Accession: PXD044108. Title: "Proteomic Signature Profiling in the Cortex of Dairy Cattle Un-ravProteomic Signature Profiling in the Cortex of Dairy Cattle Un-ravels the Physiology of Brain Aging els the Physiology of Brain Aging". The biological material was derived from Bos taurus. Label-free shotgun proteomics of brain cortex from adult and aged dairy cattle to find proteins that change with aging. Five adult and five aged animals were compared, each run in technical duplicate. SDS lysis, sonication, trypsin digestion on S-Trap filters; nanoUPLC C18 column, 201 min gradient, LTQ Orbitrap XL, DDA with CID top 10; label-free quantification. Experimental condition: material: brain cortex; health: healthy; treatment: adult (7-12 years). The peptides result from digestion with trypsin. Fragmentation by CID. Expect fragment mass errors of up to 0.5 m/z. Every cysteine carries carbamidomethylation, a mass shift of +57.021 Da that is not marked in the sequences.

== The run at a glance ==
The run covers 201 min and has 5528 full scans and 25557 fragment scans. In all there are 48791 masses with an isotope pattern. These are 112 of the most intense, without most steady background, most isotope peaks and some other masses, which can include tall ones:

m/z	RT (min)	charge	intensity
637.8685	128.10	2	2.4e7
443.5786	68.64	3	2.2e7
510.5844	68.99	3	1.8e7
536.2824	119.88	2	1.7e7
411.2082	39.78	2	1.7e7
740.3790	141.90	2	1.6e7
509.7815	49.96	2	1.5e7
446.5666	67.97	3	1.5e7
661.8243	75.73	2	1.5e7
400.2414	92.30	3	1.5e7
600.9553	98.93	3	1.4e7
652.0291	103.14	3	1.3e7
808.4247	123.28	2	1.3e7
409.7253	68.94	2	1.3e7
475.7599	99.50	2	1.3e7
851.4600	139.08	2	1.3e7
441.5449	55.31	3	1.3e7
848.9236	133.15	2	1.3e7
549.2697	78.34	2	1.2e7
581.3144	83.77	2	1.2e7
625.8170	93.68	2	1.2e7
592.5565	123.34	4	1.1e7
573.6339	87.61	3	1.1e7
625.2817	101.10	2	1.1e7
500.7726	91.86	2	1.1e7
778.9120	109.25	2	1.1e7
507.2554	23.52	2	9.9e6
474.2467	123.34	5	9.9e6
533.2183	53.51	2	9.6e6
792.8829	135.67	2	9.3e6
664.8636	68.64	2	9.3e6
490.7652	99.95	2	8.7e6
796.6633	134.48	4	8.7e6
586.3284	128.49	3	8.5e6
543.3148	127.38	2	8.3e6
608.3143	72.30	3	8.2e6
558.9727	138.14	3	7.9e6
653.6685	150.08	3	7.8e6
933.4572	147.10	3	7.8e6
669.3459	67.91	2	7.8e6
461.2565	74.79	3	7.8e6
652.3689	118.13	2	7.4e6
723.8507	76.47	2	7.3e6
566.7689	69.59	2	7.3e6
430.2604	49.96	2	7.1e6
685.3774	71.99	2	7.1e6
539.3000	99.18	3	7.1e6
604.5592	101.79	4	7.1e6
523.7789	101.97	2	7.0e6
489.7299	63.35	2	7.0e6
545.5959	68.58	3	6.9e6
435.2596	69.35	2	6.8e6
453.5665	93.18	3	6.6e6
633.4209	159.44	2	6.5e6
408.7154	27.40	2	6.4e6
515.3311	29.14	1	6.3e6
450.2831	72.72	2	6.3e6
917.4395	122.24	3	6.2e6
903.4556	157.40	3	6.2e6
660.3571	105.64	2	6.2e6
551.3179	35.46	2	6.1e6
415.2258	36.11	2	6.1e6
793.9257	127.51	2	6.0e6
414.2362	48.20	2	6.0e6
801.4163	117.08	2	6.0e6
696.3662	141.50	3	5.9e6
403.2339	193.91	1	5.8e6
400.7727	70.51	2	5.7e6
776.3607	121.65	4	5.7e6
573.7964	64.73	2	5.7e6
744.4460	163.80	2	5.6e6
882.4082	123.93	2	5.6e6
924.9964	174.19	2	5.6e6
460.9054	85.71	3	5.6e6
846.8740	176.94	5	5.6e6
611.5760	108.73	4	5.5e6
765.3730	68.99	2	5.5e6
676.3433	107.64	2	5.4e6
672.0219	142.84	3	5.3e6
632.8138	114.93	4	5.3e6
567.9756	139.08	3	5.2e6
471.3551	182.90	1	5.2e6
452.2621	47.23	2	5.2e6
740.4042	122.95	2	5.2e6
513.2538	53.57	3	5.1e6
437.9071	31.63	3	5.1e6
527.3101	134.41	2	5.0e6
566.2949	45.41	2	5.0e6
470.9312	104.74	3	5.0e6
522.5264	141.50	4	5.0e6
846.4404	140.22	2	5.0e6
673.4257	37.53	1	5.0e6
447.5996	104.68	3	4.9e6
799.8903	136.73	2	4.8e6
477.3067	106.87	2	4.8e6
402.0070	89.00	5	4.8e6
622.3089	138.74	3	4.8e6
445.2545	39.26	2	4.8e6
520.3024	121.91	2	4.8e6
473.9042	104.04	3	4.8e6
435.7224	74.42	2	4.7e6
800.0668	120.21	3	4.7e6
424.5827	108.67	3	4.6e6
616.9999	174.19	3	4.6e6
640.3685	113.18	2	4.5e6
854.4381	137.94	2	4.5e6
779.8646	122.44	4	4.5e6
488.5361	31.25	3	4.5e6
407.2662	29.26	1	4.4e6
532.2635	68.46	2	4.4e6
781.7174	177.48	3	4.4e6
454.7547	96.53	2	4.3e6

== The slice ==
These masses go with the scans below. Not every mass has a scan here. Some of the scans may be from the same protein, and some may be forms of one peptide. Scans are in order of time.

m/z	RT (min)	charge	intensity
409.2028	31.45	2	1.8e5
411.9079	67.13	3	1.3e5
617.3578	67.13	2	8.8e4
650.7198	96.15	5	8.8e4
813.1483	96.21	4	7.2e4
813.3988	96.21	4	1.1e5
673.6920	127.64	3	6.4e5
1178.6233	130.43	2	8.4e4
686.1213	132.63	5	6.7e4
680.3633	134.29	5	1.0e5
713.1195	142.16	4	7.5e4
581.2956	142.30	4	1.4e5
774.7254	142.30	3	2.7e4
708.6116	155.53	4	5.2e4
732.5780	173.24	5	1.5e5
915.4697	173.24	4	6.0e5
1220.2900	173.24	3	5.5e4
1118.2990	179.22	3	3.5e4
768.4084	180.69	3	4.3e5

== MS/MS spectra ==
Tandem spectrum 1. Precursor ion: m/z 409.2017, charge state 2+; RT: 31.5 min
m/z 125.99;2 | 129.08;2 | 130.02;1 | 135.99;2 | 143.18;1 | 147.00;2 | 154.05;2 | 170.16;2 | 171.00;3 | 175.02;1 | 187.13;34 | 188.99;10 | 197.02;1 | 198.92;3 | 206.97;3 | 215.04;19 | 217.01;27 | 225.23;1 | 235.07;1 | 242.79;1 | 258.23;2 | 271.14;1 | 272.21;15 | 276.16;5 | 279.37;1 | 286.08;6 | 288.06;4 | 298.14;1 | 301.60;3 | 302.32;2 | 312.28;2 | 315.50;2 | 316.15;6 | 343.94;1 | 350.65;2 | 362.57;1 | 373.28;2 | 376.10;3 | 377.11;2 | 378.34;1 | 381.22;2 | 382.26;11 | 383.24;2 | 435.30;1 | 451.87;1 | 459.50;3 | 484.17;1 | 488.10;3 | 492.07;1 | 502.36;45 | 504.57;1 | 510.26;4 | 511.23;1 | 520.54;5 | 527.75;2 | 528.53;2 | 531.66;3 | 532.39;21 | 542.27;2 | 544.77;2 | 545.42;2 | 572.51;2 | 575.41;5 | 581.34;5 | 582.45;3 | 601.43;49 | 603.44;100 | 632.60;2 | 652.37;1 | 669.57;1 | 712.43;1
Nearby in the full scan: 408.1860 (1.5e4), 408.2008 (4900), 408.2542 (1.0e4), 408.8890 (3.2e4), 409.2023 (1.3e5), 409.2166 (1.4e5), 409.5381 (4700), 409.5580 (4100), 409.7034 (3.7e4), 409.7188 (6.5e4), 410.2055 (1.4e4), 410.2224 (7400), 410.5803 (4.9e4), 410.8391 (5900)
Plausible peptides: {"SEVPEEK": 0.85, "anything else": 0.15}
Peak labels: 276.16 y2; 502.36 y4; 601.43 y5; 217.01 b2; 316.15 b3; 258.23 y2-H2O; 188.99 a2; 288.06 a3

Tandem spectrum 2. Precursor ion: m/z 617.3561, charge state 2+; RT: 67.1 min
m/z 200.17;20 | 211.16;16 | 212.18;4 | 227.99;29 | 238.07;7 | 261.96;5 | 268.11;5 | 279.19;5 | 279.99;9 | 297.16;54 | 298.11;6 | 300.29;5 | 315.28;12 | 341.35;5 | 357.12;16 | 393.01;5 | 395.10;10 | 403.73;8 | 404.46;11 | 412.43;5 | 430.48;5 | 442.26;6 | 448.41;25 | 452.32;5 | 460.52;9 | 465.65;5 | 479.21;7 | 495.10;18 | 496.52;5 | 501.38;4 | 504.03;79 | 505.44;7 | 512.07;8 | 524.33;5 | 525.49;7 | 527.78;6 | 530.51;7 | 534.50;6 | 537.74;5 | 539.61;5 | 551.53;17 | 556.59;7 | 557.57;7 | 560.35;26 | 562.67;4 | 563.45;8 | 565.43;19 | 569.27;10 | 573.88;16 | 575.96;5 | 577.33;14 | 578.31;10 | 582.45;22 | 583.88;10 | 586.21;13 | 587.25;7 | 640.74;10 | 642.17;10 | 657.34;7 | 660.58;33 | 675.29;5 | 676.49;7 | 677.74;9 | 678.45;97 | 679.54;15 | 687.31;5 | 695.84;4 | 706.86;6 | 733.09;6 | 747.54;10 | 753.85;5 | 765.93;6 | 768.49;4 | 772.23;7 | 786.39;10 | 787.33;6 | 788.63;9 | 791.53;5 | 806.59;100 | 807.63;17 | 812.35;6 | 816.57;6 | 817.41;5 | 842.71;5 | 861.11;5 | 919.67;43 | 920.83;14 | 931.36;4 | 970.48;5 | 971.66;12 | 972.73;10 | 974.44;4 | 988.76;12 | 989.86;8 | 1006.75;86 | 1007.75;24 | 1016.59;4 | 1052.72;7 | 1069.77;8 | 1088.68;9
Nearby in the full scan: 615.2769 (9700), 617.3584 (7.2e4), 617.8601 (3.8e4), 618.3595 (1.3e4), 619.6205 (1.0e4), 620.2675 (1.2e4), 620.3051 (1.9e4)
Plausible peptides: {"NLSIKTESTLK": 0.99}
Peak labels: 448.41 y4; 577.33 y5; 678.45 y6; 806.59 y7; 919.67 y8; 460.52 y8^2; 1006.75 y9; 504.03 y9^2; 315.28 b3; 556.59 b5; 211.16 b2-NH3; 297.16 b3-H2O; 768.49 b7-H2O; 1069.77 b10-H2O; 200.17 a2; 560.35 y10^2 or y5-NH3; 679.54 y6 iso1; 807.63 y7 iso1; 920.83 y8 iso1; 1007.75 y9 iso1

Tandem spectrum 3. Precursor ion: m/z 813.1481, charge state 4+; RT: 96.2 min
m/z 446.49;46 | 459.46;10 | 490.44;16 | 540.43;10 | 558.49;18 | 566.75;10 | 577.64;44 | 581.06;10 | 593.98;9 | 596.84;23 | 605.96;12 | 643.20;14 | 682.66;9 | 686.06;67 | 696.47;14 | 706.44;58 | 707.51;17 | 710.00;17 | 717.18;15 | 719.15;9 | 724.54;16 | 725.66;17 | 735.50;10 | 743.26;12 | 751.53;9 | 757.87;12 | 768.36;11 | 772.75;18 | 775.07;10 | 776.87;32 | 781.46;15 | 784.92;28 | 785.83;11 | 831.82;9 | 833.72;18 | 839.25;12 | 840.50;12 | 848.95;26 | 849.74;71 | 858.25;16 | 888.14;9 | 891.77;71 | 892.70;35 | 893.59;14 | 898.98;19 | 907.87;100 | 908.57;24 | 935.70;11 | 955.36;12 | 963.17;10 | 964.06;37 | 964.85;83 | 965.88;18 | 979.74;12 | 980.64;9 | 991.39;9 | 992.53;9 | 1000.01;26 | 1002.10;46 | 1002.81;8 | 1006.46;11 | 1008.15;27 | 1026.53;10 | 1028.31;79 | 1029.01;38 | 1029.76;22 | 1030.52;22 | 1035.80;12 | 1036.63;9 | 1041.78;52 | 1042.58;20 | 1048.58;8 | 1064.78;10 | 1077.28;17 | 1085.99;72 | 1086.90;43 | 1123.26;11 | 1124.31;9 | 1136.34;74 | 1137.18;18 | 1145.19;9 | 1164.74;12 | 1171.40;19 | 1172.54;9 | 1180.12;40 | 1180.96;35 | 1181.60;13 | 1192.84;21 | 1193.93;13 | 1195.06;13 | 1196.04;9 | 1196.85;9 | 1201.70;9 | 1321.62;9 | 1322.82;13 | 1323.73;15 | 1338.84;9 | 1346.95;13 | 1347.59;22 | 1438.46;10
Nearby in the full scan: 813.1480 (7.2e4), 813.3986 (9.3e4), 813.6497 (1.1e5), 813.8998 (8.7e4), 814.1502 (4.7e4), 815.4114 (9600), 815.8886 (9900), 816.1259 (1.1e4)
Plausible peptides: {"KTQTVCNFTDGALVQHQEWDGKESTITR": 0.99}
Peak labels: 490.44 y4; 577.64 y5; 706.44 y6; 891.77 y8; 446.49 y8^2; 1192.84 y10; 858.25 y14^2; 907.87 y15^2; 964.06 y16^2; 1028.31 y18^2; 686.06 y18^3; 1085.99 y19^2; 1136.34 y20^2; 1346.95 y23^2; 459.46 b4; 558.49 b5; 979.74 b8; 1323.73 b12; 719.15 b13^2; 1180.12 b20^2; 707.51 y6 iso1; 892.70 y8 iso1; 980.64 b8 iso1; 1193.93 y10 iso1

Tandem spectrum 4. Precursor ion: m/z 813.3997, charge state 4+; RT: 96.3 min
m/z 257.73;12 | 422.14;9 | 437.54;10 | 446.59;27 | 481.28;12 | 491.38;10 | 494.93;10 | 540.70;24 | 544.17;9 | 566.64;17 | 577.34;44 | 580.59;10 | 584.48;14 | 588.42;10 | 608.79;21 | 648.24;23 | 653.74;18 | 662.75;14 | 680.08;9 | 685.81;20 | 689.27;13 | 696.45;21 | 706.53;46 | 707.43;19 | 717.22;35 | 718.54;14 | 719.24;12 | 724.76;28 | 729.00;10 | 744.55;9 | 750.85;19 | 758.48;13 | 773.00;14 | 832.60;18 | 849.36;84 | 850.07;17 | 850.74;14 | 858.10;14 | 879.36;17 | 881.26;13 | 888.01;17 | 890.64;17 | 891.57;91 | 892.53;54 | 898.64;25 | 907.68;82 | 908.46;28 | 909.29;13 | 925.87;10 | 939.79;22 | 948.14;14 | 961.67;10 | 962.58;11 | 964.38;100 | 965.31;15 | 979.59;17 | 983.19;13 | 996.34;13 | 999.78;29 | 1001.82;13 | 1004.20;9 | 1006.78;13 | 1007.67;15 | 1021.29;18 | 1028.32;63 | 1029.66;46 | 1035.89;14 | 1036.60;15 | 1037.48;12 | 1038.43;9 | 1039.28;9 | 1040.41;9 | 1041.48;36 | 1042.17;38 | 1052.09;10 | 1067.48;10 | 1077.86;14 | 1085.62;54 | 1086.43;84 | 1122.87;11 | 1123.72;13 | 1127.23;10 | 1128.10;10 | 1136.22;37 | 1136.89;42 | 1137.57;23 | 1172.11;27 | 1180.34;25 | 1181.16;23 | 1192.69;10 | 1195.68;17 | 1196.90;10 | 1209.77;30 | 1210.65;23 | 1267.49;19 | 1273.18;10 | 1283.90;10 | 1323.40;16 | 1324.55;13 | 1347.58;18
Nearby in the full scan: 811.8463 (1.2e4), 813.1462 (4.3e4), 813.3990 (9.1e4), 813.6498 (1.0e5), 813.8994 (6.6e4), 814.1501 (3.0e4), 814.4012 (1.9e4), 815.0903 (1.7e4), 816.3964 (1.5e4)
Plausible peptides: {"KTQTVCNFTDGALVQHQEWDGKESTITR isolated at M+1": 0.75, "KTQTVCN(deam)FTDGALVQHQEWDGKESTITR": 0.05, "anything else": 0.20}
Peak labels (first sequence): 577.34 y5; 706.53 y6; 891.57 y8; 1192.69 y10; 858.10 y14^2; 907.68 y15^2; 964.38 y16^2; 999.78 y17^2; 1028.32 y18^2; 1085.62 y19^2; 1136.22 y20^2; 1209.77 y21^2; 1041.48 y27^3; 718.54 b6; 979.59 b8; 1195.68 b10; 1029.66 b18^2; 1122.87 b19^2; 1180.34 b20^2; 832.60 b15^2 or b7; 707.43 y6 iso1; 892.53 y8 iso1

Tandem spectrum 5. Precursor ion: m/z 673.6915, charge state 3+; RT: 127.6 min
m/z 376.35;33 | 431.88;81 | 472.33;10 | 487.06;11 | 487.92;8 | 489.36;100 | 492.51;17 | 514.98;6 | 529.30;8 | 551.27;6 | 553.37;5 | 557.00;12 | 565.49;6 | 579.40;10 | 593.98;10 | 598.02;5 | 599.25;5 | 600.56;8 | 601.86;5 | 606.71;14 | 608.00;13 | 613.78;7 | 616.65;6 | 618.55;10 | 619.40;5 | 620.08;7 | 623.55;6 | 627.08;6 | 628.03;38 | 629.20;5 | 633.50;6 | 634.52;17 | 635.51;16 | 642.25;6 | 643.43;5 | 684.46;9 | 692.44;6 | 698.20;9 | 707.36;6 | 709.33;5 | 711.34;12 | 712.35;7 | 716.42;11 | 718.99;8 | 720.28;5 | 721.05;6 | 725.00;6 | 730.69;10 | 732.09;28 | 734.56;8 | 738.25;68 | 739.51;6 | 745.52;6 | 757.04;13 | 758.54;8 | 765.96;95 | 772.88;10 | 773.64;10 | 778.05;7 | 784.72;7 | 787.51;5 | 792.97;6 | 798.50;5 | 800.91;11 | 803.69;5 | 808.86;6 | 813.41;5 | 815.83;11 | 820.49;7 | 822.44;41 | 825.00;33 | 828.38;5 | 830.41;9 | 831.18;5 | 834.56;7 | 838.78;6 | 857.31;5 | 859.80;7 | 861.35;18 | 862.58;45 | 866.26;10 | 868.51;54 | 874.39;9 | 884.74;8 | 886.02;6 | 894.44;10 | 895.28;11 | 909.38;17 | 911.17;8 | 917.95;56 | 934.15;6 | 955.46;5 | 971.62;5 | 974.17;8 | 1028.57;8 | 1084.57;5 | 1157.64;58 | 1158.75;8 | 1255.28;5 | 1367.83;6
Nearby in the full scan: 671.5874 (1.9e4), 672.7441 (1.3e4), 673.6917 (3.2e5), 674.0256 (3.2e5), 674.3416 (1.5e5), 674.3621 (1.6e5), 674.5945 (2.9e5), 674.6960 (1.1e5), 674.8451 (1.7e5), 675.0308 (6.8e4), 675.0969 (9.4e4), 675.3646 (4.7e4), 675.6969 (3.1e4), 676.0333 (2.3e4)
Plausible peptides: {"LAVSWLKDDEPLYISNR": 0.99}
Peak labels: 376.35 y3; 489.36 y4; 862.58 y7; 431.88 y7^2; 732.09 y12^2; 825.00 y13^2; 868.51 y14^2; 917.95 y15^2; 798.50 b7; 1028.57 b9; 514.98 b9^2; 1157.64 b10; 628.03 b11^2; 1367.83 b12; 684.46 b12^2; 765.96 b13^2; 822.44 b14^2; 866.26 b15^2; 472.33 y4-NH3; 757.04 b13-H2O^2; 579.40 b10^2 or y14^3; 1158.75 b10 iso1

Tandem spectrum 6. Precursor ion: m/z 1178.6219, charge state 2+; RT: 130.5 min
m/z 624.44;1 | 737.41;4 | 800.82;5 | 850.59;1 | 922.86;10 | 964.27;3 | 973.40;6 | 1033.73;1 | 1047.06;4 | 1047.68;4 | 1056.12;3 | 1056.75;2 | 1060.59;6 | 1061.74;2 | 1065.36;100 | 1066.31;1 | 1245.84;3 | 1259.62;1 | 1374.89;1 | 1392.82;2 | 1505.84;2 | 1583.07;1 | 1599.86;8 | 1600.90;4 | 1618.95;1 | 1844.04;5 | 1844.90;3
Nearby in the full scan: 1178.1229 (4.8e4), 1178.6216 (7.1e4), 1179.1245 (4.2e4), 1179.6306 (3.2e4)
Plausible peptides: {"IIPSTPFPQEGQPLILTCESK isolated at M+1": 0.90}
Peak labels: 624.44 y5; 737.41 y6; 850.59 y7; 1060.59 y9; 1245.84 y11; 1599.86 y14; 800.82 y14^2; 1844.04 y16; 922.86 y16^2; 973.40 y17^2; 1065.36 y19^2; 1392.82 b13; 1505.84 b14; 1618.95 b15; 964.27 y17-H2O^2; 1056.12 y19-H2O^2; 1061.74 y9 iso1; 1844.90 y16 iso1

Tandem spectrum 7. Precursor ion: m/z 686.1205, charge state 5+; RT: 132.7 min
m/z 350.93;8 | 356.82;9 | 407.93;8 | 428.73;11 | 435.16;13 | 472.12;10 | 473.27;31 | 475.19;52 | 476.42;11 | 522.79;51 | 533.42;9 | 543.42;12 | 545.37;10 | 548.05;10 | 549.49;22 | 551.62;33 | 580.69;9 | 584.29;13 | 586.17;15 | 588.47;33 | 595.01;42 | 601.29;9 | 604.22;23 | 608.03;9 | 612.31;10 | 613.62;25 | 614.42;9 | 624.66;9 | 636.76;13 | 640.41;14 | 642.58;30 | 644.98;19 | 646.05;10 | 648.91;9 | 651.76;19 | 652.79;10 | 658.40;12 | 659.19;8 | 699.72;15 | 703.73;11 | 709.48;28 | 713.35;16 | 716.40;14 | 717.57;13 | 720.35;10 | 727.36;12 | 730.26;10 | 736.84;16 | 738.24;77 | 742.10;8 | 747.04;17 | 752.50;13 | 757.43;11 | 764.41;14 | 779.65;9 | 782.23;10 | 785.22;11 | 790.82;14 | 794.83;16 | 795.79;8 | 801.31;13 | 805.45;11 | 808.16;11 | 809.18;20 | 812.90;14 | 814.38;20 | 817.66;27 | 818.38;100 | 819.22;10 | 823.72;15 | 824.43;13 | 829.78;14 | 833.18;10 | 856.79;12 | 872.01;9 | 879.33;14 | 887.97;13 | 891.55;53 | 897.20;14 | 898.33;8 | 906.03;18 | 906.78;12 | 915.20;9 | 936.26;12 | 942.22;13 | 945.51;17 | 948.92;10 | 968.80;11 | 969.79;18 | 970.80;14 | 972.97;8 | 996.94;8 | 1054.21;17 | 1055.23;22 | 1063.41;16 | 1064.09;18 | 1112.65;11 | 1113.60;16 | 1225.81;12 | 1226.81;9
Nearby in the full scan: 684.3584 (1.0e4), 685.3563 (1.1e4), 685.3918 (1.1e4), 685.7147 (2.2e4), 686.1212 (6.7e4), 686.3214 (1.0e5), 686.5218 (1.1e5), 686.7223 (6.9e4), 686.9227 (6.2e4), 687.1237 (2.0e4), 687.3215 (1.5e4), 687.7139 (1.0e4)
Plausible peptides: {"HGHLNVVGMVGSIDNDFCGTDMTIGTDSALHR": 0.99}
Peak labels: 738.24 y14^2; 891.55 y16^2; 658.40 b6; 757.43 b7; 407.93 b8^2; 945.51 b9; 473.27 b9^2; 522.79 b10^2; 551.62 b11^2; 897.20 b17^2; 1113.60 b21^2; 640.41 b6-H2O; 595.01 b12^2 or y16^3; 948.92 y17^2 or b27^3

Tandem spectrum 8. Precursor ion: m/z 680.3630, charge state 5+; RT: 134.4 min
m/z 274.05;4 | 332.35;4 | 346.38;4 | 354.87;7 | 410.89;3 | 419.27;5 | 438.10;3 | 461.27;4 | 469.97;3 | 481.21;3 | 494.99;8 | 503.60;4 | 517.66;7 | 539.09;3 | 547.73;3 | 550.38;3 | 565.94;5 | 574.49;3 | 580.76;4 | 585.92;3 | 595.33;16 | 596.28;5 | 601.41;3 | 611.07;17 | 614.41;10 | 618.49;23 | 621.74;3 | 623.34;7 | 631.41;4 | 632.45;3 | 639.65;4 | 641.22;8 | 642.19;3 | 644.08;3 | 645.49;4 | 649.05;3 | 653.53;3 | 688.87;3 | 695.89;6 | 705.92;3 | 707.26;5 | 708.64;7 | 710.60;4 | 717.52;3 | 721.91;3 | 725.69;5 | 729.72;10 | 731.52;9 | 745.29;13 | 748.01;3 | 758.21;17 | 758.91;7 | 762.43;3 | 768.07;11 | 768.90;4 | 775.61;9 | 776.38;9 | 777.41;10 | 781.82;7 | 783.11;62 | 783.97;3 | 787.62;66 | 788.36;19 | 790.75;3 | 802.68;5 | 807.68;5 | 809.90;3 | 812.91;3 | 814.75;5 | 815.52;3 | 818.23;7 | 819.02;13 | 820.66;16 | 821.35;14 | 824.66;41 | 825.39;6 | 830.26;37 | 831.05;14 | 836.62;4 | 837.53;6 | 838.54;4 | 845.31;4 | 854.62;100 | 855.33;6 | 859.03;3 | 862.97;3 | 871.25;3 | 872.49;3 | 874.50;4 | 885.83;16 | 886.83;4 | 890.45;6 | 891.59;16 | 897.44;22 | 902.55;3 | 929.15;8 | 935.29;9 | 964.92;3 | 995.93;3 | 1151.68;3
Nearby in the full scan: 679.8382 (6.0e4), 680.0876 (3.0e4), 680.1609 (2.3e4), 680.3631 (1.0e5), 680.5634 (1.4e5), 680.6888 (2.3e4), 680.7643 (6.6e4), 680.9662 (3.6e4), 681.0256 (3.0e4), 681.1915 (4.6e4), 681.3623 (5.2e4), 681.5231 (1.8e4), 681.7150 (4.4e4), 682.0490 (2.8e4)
Plausible peptides: {"VRQPNLETINLEWDHPEHPNGILIGYTLK isolated at M+1": 0.80, "VRQPNLETINLEWDHPEHPN(deam)GILIGYTLK": 0.10}
Either deamidation, or the instrument picked a heavier isotope.
Peak labels (first sequence): 783.11 y20^3; 897.44 y23^3; 481.21 b4; 595.33 b5; 837.53 b7; 820.66 y21^3 or b21-H2O^3; 596.28 b5 iso1; 838.54 b7 iso1

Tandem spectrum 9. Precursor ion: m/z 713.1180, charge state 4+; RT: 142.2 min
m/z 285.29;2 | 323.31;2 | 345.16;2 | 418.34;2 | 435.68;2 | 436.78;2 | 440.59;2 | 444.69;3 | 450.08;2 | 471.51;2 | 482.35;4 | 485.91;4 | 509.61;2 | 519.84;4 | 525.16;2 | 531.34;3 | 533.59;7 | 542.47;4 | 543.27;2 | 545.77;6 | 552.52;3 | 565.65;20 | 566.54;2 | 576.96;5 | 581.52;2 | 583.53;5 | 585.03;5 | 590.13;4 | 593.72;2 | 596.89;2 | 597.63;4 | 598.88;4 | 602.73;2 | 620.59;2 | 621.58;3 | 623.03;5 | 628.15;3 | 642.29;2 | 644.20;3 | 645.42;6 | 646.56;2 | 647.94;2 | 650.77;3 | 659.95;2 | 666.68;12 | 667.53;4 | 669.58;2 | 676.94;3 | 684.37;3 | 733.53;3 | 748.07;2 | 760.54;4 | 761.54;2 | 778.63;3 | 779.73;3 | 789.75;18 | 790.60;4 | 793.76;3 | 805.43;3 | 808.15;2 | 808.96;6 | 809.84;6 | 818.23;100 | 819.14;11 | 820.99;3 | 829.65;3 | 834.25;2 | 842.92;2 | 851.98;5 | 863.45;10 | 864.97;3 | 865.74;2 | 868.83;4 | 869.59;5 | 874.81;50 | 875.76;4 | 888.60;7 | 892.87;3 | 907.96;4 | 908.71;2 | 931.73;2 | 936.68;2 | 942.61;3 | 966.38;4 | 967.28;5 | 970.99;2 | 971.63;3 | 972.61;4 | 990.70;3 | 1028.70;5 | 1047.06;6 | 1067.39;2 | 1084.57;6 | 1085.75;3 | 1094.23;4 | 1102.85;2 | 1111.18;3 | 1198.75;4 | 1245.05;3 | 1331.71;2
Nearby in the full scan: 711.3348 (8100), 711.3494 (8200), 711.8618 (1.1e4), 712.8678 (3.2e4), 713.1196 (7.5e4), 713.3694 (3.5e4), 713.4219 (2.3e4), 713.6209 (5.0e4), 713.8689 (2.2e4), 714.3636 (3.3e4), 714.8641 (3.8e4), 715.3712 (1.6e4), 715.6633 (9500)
Plausible peptides: {"QVGNKTECALLGFVSDLKQDYHAVR isolated at M+1": 0.60, "QVGN(deam)KTECALLGFVSDLKQDYHAVR": 0.25, "Q(deam)VGNKTECALLGFVSDLKQDYHAVR": 0.05}
Either deamidation, or the instrument picked a heavier isotope.
Peak labels (first sequence): 345.16 y3; 482.35 y4; 645.42 y5; 565.65 y9^2; 1331.71 y11; 666.68 y11^2; 818.23 y14^2; 285.29 b3; 789.75 y13^2 or b21^3; 874.81 y15^2 or y23^3; 646.56 y5 iso1

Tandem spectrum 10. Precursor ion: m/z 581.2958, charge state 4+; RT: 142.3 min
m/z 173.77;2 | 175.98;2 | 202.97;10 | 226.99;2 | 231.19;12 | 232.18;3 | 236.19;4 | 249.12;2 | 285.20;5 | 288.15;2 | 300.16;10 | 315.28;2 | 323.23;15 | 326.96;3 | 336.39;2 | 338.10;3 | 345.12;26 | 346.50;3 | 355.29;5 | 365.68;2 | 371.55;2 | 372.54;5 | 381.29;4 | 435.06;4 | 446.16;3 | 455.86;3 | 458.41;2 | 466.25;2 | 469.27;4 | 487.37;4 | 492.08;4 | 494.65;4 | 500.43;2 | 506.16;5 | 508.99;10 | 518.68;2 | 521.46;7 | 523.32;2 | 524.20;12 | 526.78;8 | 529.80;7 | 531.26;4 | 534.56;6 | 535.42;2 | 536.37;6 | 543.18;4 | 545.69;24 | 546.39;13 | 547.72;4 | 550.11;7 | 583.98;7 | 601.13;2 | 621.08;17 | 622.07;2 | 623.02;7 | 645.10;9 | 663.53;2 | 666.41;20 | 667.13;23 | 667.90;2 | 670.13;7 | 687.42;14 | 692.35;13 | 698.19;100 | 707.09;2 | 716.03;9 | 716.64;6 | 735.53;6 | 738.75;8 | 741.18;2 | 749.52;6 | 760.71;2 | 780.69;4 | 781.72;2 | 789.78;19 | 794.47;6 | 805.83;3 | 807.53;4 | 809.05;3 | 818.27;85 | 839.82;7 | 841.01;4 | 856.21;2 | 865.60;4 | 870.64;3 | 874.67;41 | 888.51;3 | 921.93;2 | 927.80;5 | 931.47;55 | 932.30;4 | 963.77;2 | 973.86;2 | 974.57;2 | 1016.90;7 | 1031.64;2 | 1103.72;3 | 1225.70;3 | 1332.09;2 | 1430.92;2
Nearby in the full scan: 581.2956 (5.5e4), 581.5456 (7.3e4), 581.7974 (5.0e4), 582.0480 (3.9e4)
Plausible peptides: {"TECALLGFVSDLKQDYHAVR": 0.99}
Peak labels: 345.12 y3; 323.23 y5^2; 888.51 y7; 508.99 y8^2; 623.02 y10^2; 666.41 y11^2; 1430.92 y12; 716.03 y12^2; 789.78 y13^2; 526.78 y13^3; 818.27 y14^2; 545.69 y14^3; 874.67 y15^2; 931.47 y16^2; 621.08 y16^3; 698.19 y18^3; 231.19 b2; 202.97 a2; 692.35 y18-H2O^3 or y18-NH3^3

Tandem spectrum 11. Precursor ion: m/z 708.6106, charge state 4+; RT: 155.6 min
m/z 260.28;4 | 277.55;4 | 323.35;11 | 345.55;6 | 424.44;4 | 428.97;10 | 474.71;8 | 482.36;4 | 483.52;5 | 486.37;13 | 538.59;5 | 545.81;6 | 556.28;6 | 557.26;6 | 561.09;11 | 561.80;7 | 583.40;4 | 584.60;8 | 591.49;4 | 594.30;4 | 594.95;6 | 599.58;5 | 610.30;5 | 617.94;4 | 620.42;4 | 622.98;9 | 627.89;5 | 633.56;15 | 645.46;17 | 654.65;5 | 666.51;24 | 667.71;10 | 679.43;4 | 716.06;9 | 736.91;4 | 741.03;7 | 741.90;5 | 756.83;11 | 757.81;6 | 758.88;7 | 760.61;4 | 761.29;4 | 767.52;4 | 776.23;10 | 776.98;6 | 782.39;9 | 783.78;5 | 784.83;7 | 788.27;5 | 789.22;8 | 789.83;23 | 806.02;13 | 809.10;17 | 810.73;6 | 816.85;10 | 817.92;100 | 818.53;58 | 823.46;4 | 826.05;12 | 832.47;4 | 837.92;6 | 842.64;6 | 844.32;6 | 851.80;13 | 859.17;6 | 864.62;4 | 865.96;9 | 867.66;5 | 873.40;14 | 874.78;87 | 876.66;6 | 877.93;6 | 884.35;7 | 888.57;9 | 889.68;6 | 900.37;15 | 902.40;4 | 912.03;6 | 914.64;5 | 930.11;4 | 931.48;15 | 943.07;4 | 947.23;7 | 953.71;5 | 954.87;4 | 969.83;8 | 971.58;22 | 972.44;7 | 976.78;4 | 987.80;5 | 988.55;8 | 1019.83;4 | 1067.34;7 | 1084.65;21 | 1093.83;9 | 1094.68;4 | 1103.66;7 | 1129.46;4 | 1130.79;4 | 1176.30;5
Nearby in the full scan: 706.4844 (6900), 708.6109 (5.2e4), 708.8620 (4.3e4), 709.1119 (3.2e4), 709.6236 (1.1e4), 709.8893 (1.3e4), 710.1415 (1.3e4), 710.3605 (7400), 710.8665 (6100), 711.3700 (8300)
Relative to scan 10, this peptide measures about 509.26 Da heavier. Shared peaks include that scan's y5^2, y7, y10^2, y11^2, y12^2, y13^2, y14^2 and y16^2.
Plausible peptides: {"(pyro)-QVGNKTECALLGFVSDLKQDYHAVR": 0.99}
Peak labels: 645.46 y5; 323.35 y5^2; 760.61 y6; 888.57 y7; 622.98 y10^2; 666.51 y11^2; 716.06 y12^2; 789.83 y13^2; 817.92 y14^2; 931.48 y16^2; 900.37 b8; 971.58 b9; 486.37 b9^2; 1084.65 b10; 809.10 y14-H2O^2; 874.78 y15^2 or y23^3; 889.68 y7 iso1; 972.44 b9 iso1

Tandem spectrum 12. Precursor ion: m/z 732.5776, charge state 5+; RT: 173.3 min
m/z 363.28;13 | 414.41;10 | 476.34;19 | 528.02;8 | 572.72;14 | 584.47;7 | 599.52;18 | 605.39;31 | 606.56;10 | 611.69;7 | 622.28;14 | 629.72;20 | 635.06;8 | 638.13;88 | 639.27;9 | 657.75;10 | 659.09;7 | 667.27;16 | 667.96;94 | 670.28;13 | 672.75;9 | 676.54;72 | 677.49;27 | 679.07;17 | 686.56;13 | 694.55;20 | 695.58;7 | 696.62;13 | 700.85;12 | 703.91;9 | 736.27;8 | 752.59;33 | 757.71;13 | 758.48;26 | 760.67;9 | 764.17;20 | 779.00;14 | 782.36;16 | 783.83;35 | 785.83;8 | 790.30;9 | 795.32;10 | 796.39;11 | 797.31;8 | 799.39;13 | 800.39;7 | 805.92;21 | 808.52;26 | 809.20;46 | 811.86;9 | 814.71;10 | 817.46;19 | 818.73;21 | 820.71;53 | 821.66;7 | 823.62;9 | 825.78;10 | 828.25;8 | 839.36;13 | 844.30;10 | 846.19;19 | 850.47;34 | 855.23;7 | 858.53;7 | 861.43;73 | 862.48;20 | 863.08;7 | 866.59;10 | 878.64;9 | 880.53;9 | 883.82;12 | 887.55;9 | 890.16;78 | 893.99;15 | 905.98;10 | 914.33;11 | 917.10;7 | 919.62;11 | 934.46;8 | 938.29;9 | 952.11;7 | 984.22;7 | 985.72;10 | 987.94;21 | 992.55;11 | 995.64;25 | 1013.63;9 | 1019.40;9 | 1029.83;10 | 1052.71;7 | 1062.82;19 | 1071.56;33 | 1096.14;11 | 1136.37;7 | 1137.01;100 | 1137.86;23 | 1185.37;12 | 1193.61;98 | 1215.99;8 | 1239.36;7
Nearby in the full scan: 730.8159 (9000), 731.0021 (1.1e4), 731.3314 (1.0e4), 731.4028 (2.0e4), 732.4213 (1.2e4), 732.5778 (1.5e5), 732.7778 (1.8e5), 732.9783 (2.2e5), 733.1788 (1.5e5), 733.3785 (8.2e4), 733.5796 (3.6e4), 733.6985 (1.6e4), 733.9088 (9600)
Plausible peptides: {"MLAEDELRDAVLLVFANKQDLPNAMNAAEITDK": 0.99}
Peak labels: 363.28 y3; 476.34 y4; 605.39 y5; 676.54 y6; 861.43 y8; 992.55 y9; 638.13 y12^2; 694.55 y13^2; 863.08 y24^3; 679.07 b12^2; 858.53 b15^2; 893.99 b16^2; 1137.01 b20^2; 1193.61 b21^2; 890.16 b24^3; 606.56 y5 iso1; 677.49 y6 iso1; 862.48 y8 iso1

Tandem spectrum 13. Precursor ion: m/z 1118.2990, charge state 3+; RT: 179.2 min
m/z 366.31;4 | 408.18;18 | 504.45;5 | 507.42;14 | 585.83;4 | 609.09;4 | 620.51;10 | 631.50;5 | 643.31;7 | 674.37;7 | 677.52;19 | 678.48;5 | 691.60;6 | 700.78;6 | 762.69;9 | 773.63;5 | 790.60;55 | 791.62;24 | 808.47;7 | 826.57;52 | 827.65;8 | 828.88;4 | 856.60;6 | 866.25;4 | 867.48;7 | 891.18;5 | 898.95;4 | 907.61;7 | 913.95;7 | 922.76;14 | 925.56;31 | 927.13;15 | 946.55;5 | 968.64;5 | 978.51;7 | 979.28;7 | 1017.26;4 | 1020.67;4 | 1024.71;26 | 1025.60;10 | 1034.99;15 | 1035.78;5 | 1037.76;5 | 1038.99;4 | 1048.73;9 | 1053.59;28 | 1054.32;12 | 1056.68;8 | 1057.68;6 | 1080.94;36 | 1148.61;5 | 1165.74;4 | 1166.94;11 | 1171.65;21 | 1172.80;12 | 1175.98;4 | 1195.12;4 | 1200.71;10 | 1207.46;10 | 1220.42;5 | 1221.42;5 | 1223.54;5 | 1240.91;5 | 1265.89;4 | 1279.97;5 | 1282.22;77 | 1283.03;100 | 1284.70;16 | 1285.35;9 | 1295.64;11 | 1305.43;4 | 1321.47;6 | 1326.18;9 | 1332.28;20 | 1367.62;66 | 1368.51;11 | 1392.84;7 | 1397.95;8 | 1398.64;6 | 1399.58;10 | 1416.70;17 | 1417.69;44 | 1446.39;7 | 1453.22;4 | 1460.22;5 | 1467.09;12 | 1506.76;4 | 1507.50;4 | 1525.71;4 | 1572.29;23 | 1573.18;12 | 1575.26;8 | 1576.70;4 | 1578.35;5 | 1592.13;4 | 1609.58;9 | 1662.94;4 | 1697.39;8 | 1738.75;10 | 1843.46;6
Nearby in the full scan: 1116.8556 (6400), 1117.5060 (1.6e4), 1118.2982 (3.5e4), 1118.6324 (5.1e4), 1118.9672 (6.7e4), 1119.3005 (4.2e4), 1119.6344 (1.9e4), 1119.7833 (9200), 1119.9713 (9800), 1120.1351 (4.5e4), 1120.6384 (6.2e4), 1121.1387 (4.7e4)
Plausible peptides: {"LPPNVVAVPDVVQAAADADILIFVVPHQFIGK": 0.99}
Peak labels: 826.57 y7; 925.56 y8; 1024.71 y9; 1171.65 y10; 1284.70 y11; 1397.95 y12; 1282.22 y24^2; 1367.62 y26^2; 1416.70 y27^2; 1572.29 y30^2; 1048.73 y30^3; 1080.94 y31^3; 620.51 b6; 691.60 b7; 790.60 b8; 1200.71 b12; 1034.99 b21^2; 808.47 y7-H2O; 907.61 y8-H2O; 674.37 b7-NH3; 762.69 b16-H2O^2 or a8; 791.62 b8 iso1; 827.65 y7 iso1; 1025.60 y9 iso1; 1172.80 y10 iso1

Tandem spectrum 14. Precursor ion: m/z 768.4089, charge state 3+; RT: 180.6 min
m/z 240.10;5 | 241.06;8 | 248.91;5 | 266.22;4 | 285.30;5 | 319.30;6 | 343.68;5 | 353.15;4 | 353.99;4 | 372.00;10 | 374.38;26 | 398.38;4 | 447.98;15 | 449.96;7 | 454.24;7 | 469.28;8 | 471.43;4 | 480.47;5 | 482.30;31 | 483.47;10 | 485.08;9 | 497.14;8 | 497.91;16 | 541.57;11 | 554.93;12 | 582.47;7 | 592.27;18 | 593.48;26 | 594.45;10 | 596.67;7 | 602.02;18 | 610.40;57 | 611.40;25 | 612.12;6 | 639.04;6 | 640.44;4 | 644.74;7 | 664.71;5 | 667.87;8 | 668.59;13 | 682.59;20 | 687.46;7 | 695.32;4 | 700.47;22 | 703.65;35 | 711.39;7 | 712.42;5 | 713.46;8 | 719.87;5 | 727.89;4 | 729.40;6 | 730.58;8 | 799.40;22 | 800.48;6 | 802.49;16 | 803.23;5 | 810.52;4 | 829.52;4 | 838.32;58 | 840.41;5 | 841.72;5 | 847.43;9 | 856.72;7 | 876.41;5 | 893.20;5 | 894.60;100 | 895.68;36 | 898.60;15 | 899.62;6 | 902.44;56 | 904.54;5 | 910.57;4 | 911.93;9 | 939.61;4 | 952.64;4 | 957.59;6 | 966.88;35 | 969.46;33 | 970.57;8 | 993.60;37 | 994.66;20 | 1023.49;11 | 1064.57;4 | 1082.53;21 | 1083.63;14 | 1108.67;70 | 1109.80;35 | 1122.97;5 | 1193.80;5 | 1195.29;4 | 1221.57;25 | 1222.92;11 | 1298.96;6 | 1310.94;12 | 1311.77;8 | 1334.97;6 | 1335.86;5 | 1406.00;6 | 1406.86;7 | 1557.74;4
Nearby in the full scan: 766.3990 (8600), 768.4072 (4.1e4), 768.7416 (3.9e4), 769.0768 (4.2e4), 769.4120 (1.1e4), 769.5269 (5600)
Plausible peptides: {"(ac)-SELEKAVVALIDVFHQYSGR": 0.99}
Peak labels: 319.30 y3; 482.30 y4; 610.40 y5; 374.38 y6^2; 894.60 y7; 447.98 y7^2; 993.60 y8; 1108.67 y9; 554.93 y9^2; 1221.57 y10; 667.87 y11^2; 1406.00 y12; 703.65 y12^2; 802.49 y14^2; 838.32 y15^2; 902.44 y16^2; 602.02 y16^3; 966.88 y17^2; 1023.49 y18^2; 700.47 b6; 799.40 b7; 898.60 b8; 449.96 b8^2; 969.46 b9; 1082.53 b10; 1310.94 b12; 847.43 b15^2; 911.93 b16^2; 592.27 y5-H2O; 593.48 y5-NH3; 729.40 y6-H2O; 876.41 y7-H2O; 241.06 b2-H2O; 952.64 b9-NH3; 682.59 y18^3 or b6-H2O; 483.47 y4 iso1; 594.45 y5-NH3 iso1; 800.48 b7 iso1; 895.68 y7 iso1; 899.62 b8 iso1; 970.57 b9 iso1; 994.66 y8 iso1; 1083.63 b10 iso1; 1109.80 y9 iso1; 1311.77 b12 iso1

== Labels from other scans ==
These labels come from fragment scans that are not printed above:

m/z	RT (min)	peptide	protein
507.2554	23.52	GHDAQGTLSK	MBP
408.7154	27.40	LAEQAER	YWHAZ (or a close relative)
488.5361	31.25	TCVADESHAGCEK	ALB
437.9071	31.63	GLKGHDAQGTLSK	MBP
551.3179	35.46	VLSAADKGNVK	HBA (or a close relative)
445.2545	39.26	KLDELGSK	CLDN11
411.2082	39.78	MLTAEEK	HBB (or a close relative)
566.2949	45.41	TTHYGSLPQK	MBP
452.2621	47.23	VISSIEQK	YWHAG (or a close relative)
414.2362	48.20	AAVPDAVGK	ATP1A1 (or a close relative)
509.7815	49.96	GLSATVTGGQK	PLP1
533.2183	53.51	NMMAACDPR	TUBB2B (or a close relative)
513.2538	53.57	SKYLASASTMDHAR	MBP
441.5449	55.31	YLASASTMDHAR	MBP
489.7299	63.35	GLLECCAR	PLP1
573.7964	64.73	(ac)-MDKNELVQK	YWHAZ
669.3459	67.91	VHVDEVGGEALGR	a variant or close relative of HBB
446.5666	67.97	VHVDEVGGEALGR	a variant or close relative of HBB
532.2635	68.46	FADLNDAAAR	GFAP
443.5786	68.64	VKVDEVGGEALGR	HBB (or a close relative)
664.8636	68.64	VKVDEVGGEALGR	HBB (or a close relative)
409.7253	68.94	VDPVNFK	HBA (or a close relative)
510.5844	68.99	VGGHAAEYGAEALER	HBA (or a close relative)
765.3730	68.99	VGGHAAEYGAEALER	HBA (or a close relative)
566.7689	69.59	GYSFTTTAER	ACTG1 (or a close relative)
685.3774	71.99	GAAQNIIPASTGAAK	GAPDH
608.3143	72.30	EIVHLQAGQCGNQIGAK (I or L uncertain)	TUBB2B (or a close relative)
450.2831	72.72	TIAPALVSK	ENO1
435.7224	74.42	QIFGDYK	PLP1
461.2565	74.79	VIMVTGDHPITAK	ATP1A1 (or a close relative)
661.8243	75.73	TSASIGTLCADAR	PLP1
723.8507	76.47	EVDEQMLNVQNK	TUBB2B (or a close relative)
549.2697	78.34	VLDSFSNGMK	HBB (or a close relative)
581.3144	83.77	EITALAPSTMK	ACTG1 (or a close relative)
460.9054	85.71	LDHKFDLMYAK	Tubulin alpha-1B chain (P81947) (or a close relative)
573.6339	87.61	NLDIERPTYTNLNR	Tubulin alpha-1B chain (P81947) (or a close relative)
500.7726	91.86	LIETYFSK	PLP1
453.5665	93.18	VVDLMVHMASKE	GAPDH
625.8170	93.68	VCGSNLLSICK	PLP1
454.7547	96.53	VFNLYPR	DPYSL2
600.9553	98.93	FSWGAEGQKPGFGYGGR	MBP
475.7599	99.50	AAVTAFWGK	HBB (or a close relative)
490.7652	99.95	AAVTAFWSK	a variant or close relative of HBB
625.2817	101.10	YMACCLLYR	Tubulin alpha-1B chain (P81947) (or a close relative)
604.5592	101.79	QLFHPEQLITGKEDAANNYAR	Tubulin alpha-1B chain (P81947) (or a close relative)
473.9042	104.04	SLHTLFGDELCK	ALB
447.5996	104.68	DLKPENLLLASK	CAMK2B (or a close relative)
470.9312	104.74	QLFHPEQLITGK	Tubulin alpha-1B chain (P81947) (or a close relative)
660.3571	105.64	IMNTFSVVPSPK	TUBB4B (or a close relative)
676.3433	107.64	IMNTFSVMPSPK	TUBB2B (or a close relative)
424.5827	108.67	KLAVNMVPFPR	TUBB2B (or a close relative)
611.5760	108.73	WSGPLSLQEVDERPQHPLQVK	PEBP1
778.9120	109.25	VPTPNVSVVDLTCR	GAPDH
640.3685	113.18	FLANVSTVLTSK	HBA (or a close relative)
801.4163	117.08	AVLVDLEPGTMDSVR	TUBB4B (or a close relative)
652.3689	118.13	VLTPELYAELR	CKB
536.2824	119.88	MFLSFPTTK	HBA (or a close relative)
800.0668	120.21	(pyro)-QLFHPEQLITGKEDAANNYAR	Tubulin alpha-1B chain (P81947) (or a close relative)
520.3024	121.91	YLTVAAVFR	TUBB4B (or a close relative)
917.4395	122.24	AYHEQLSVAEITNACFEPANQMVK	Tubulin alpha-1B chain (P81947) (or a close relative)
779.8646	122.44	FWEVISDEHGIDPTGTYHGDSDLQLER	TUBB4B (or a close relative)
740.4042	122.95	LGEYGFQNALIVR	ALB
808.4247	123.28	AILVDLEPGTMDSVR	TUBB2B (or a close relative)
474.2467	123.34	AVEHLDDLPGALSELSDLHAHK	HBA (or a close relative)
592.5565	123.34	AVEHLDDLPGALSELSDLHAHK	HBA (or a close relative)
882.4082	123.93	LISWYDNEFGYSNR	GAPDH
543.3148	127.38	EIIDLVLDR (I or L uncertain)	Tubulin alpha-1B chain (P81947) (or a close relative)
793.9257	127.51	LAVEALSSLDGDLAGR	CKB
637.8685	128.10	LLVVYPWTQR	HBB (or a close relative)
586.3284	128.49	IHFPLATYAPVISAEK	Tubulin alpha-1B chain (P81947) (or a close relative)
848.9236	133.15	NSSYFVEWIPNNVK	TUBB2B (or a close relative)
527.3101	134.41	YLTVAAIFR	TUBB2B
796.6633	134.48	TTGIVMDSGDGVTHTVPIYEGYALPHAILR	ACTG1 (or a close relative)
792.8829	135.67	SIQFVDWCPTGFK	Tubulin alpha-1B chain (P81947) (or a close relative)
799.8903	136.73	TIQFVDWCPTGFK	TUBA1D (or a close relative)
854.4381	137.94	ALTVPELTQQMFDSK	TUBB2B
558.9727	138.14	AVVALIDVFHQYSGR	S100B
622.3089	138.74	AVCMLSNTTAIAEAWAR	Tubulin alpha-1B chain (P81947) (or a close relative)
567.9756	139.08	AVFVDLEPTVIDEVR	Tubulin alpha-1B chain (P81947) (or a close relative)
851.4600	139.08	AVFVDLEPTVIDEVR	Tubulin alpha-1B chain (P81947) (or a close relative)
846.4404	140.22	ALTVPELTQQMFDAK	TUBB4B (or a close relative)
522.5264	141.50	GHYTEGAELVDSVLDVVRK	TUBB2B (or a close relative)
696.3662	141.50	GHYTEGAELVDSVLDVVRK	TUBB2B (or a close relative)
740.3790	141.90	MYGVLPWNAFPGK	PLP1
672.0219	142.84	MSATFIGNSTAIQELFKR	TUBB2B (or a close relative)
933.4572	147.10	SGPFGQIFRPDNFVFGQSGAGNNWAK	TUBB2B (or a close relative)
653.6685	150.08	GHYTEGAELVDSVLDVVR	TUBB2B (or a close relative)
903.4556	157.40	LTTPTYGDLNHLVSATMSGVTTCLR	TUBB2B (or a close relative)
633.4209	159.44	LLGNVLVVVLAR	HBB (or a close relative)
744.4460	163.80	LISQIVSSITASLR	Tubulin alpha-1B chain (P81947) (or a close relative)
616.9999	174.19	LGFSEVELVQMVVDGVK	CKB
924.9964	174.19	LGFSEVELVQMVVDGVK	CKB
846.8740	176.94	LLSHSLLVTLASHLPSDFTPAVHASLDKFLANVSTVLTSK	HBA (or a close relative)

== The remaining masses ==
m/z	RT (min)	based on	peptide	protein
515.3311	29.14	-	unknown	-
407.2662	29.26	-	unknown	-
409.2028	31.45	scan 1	SEVPEEK	ATP2B4
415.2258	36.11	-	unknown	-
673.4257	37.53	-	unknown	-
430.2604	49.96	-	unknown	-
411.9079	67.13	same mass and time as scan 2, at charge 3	NLSIKTESTLK	FABP5
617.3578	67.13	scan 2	NLSIKTESTLK	FABP5
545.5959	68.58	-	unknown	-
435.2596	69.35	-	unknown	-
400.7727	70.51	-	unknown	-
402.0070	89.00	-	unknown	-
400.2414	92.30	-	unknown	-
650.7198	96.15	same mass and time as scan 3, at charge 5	KTQTVCNFTDGALVQHQEWDGKESTITR	FABP5
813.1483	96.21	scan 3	KTQTVCNFTDGALVQHQEWDGKESTITR	FABP5
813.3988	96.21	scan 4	KTQTVCNFTDGALVQHQEWDGKESTITR isolated at M+1 (modification uncertain)	FABP5
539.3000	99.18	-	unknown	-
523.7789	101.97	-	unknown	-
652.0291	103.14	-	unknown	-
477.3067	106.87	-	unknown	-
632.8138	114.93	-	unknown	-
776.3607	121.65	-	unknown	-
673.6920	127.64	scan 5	LAVSWLKDDEPLYISNR	NFASC
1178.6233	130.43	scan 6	IIPSTPFPQEGQPLILTCESK isolated at M+1	CADM2
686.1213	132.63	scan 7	HGHLNVVGMVGSIDNDFCGTDMTIGTDSALHR	PFKP
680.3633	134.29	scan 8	VRQPNLETINLEWDHPEHPNGILIGYTLK isolated at M+1 (uncertain)	NFASC
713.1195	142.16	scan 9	QVGNKTECALLGFVSDLKQDYHAVR isolated at M+1 (uncertain)	ATP2B4
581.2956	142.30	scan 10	TECALLGFVSDLKQDYHAVR	ATP2B4
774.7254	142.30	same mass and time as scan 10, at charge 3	TECALLGFVSDLKQDYHAVR	ATP2B4
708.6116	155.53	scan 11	(pyro)-QVGNKTECALLGFVSDLKQDYHAVR	ATP2B4
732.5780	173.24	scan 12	MLAEDELRDAVLLVFANKQDLPNAMNAAEITDK	ARF3 (or a close relative)
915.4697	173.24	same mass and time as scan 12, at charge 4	MLAEDELRDAVLLVFANKQDLPNAMNAAEITDK	ARF3 (or a close relative)
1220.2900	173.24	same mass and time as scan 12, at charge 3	MLAEDELRDAVLLVFANKQDLPNAMNAAEITDK	ARF3 (or a close relative)
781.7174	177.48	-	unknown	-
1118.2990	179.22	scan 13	LPPNVVAVPDVVQAAADADILIFVVPHQFIGK	GPD1
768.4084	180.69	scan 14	(ac)-SELEKAVVALIDVFHQYSGR	S100B
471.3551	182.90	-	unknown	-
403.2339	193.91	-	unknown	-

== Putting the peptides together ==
- Scans 1, 9, 10 and 11: 3 peptides of Plasma membrane calcium-transporting ATPase 4 (ATP2B4, D3K0R6). These scans cover residues 530-561 of its 1207 residues.
- Scans 2, 3 and 4: 2 peptides of Fatty acid-binding protein 5 (FABP5, P55052). These scans cover residues 51-61 and 82-109 of its 135 residues.
- Scans 5 and 8: 2 peptides of Neurofascin (NFASC, A0A3Q1MFX0). These scans cover residues 648-664 and 928-956 of its 1332 residues.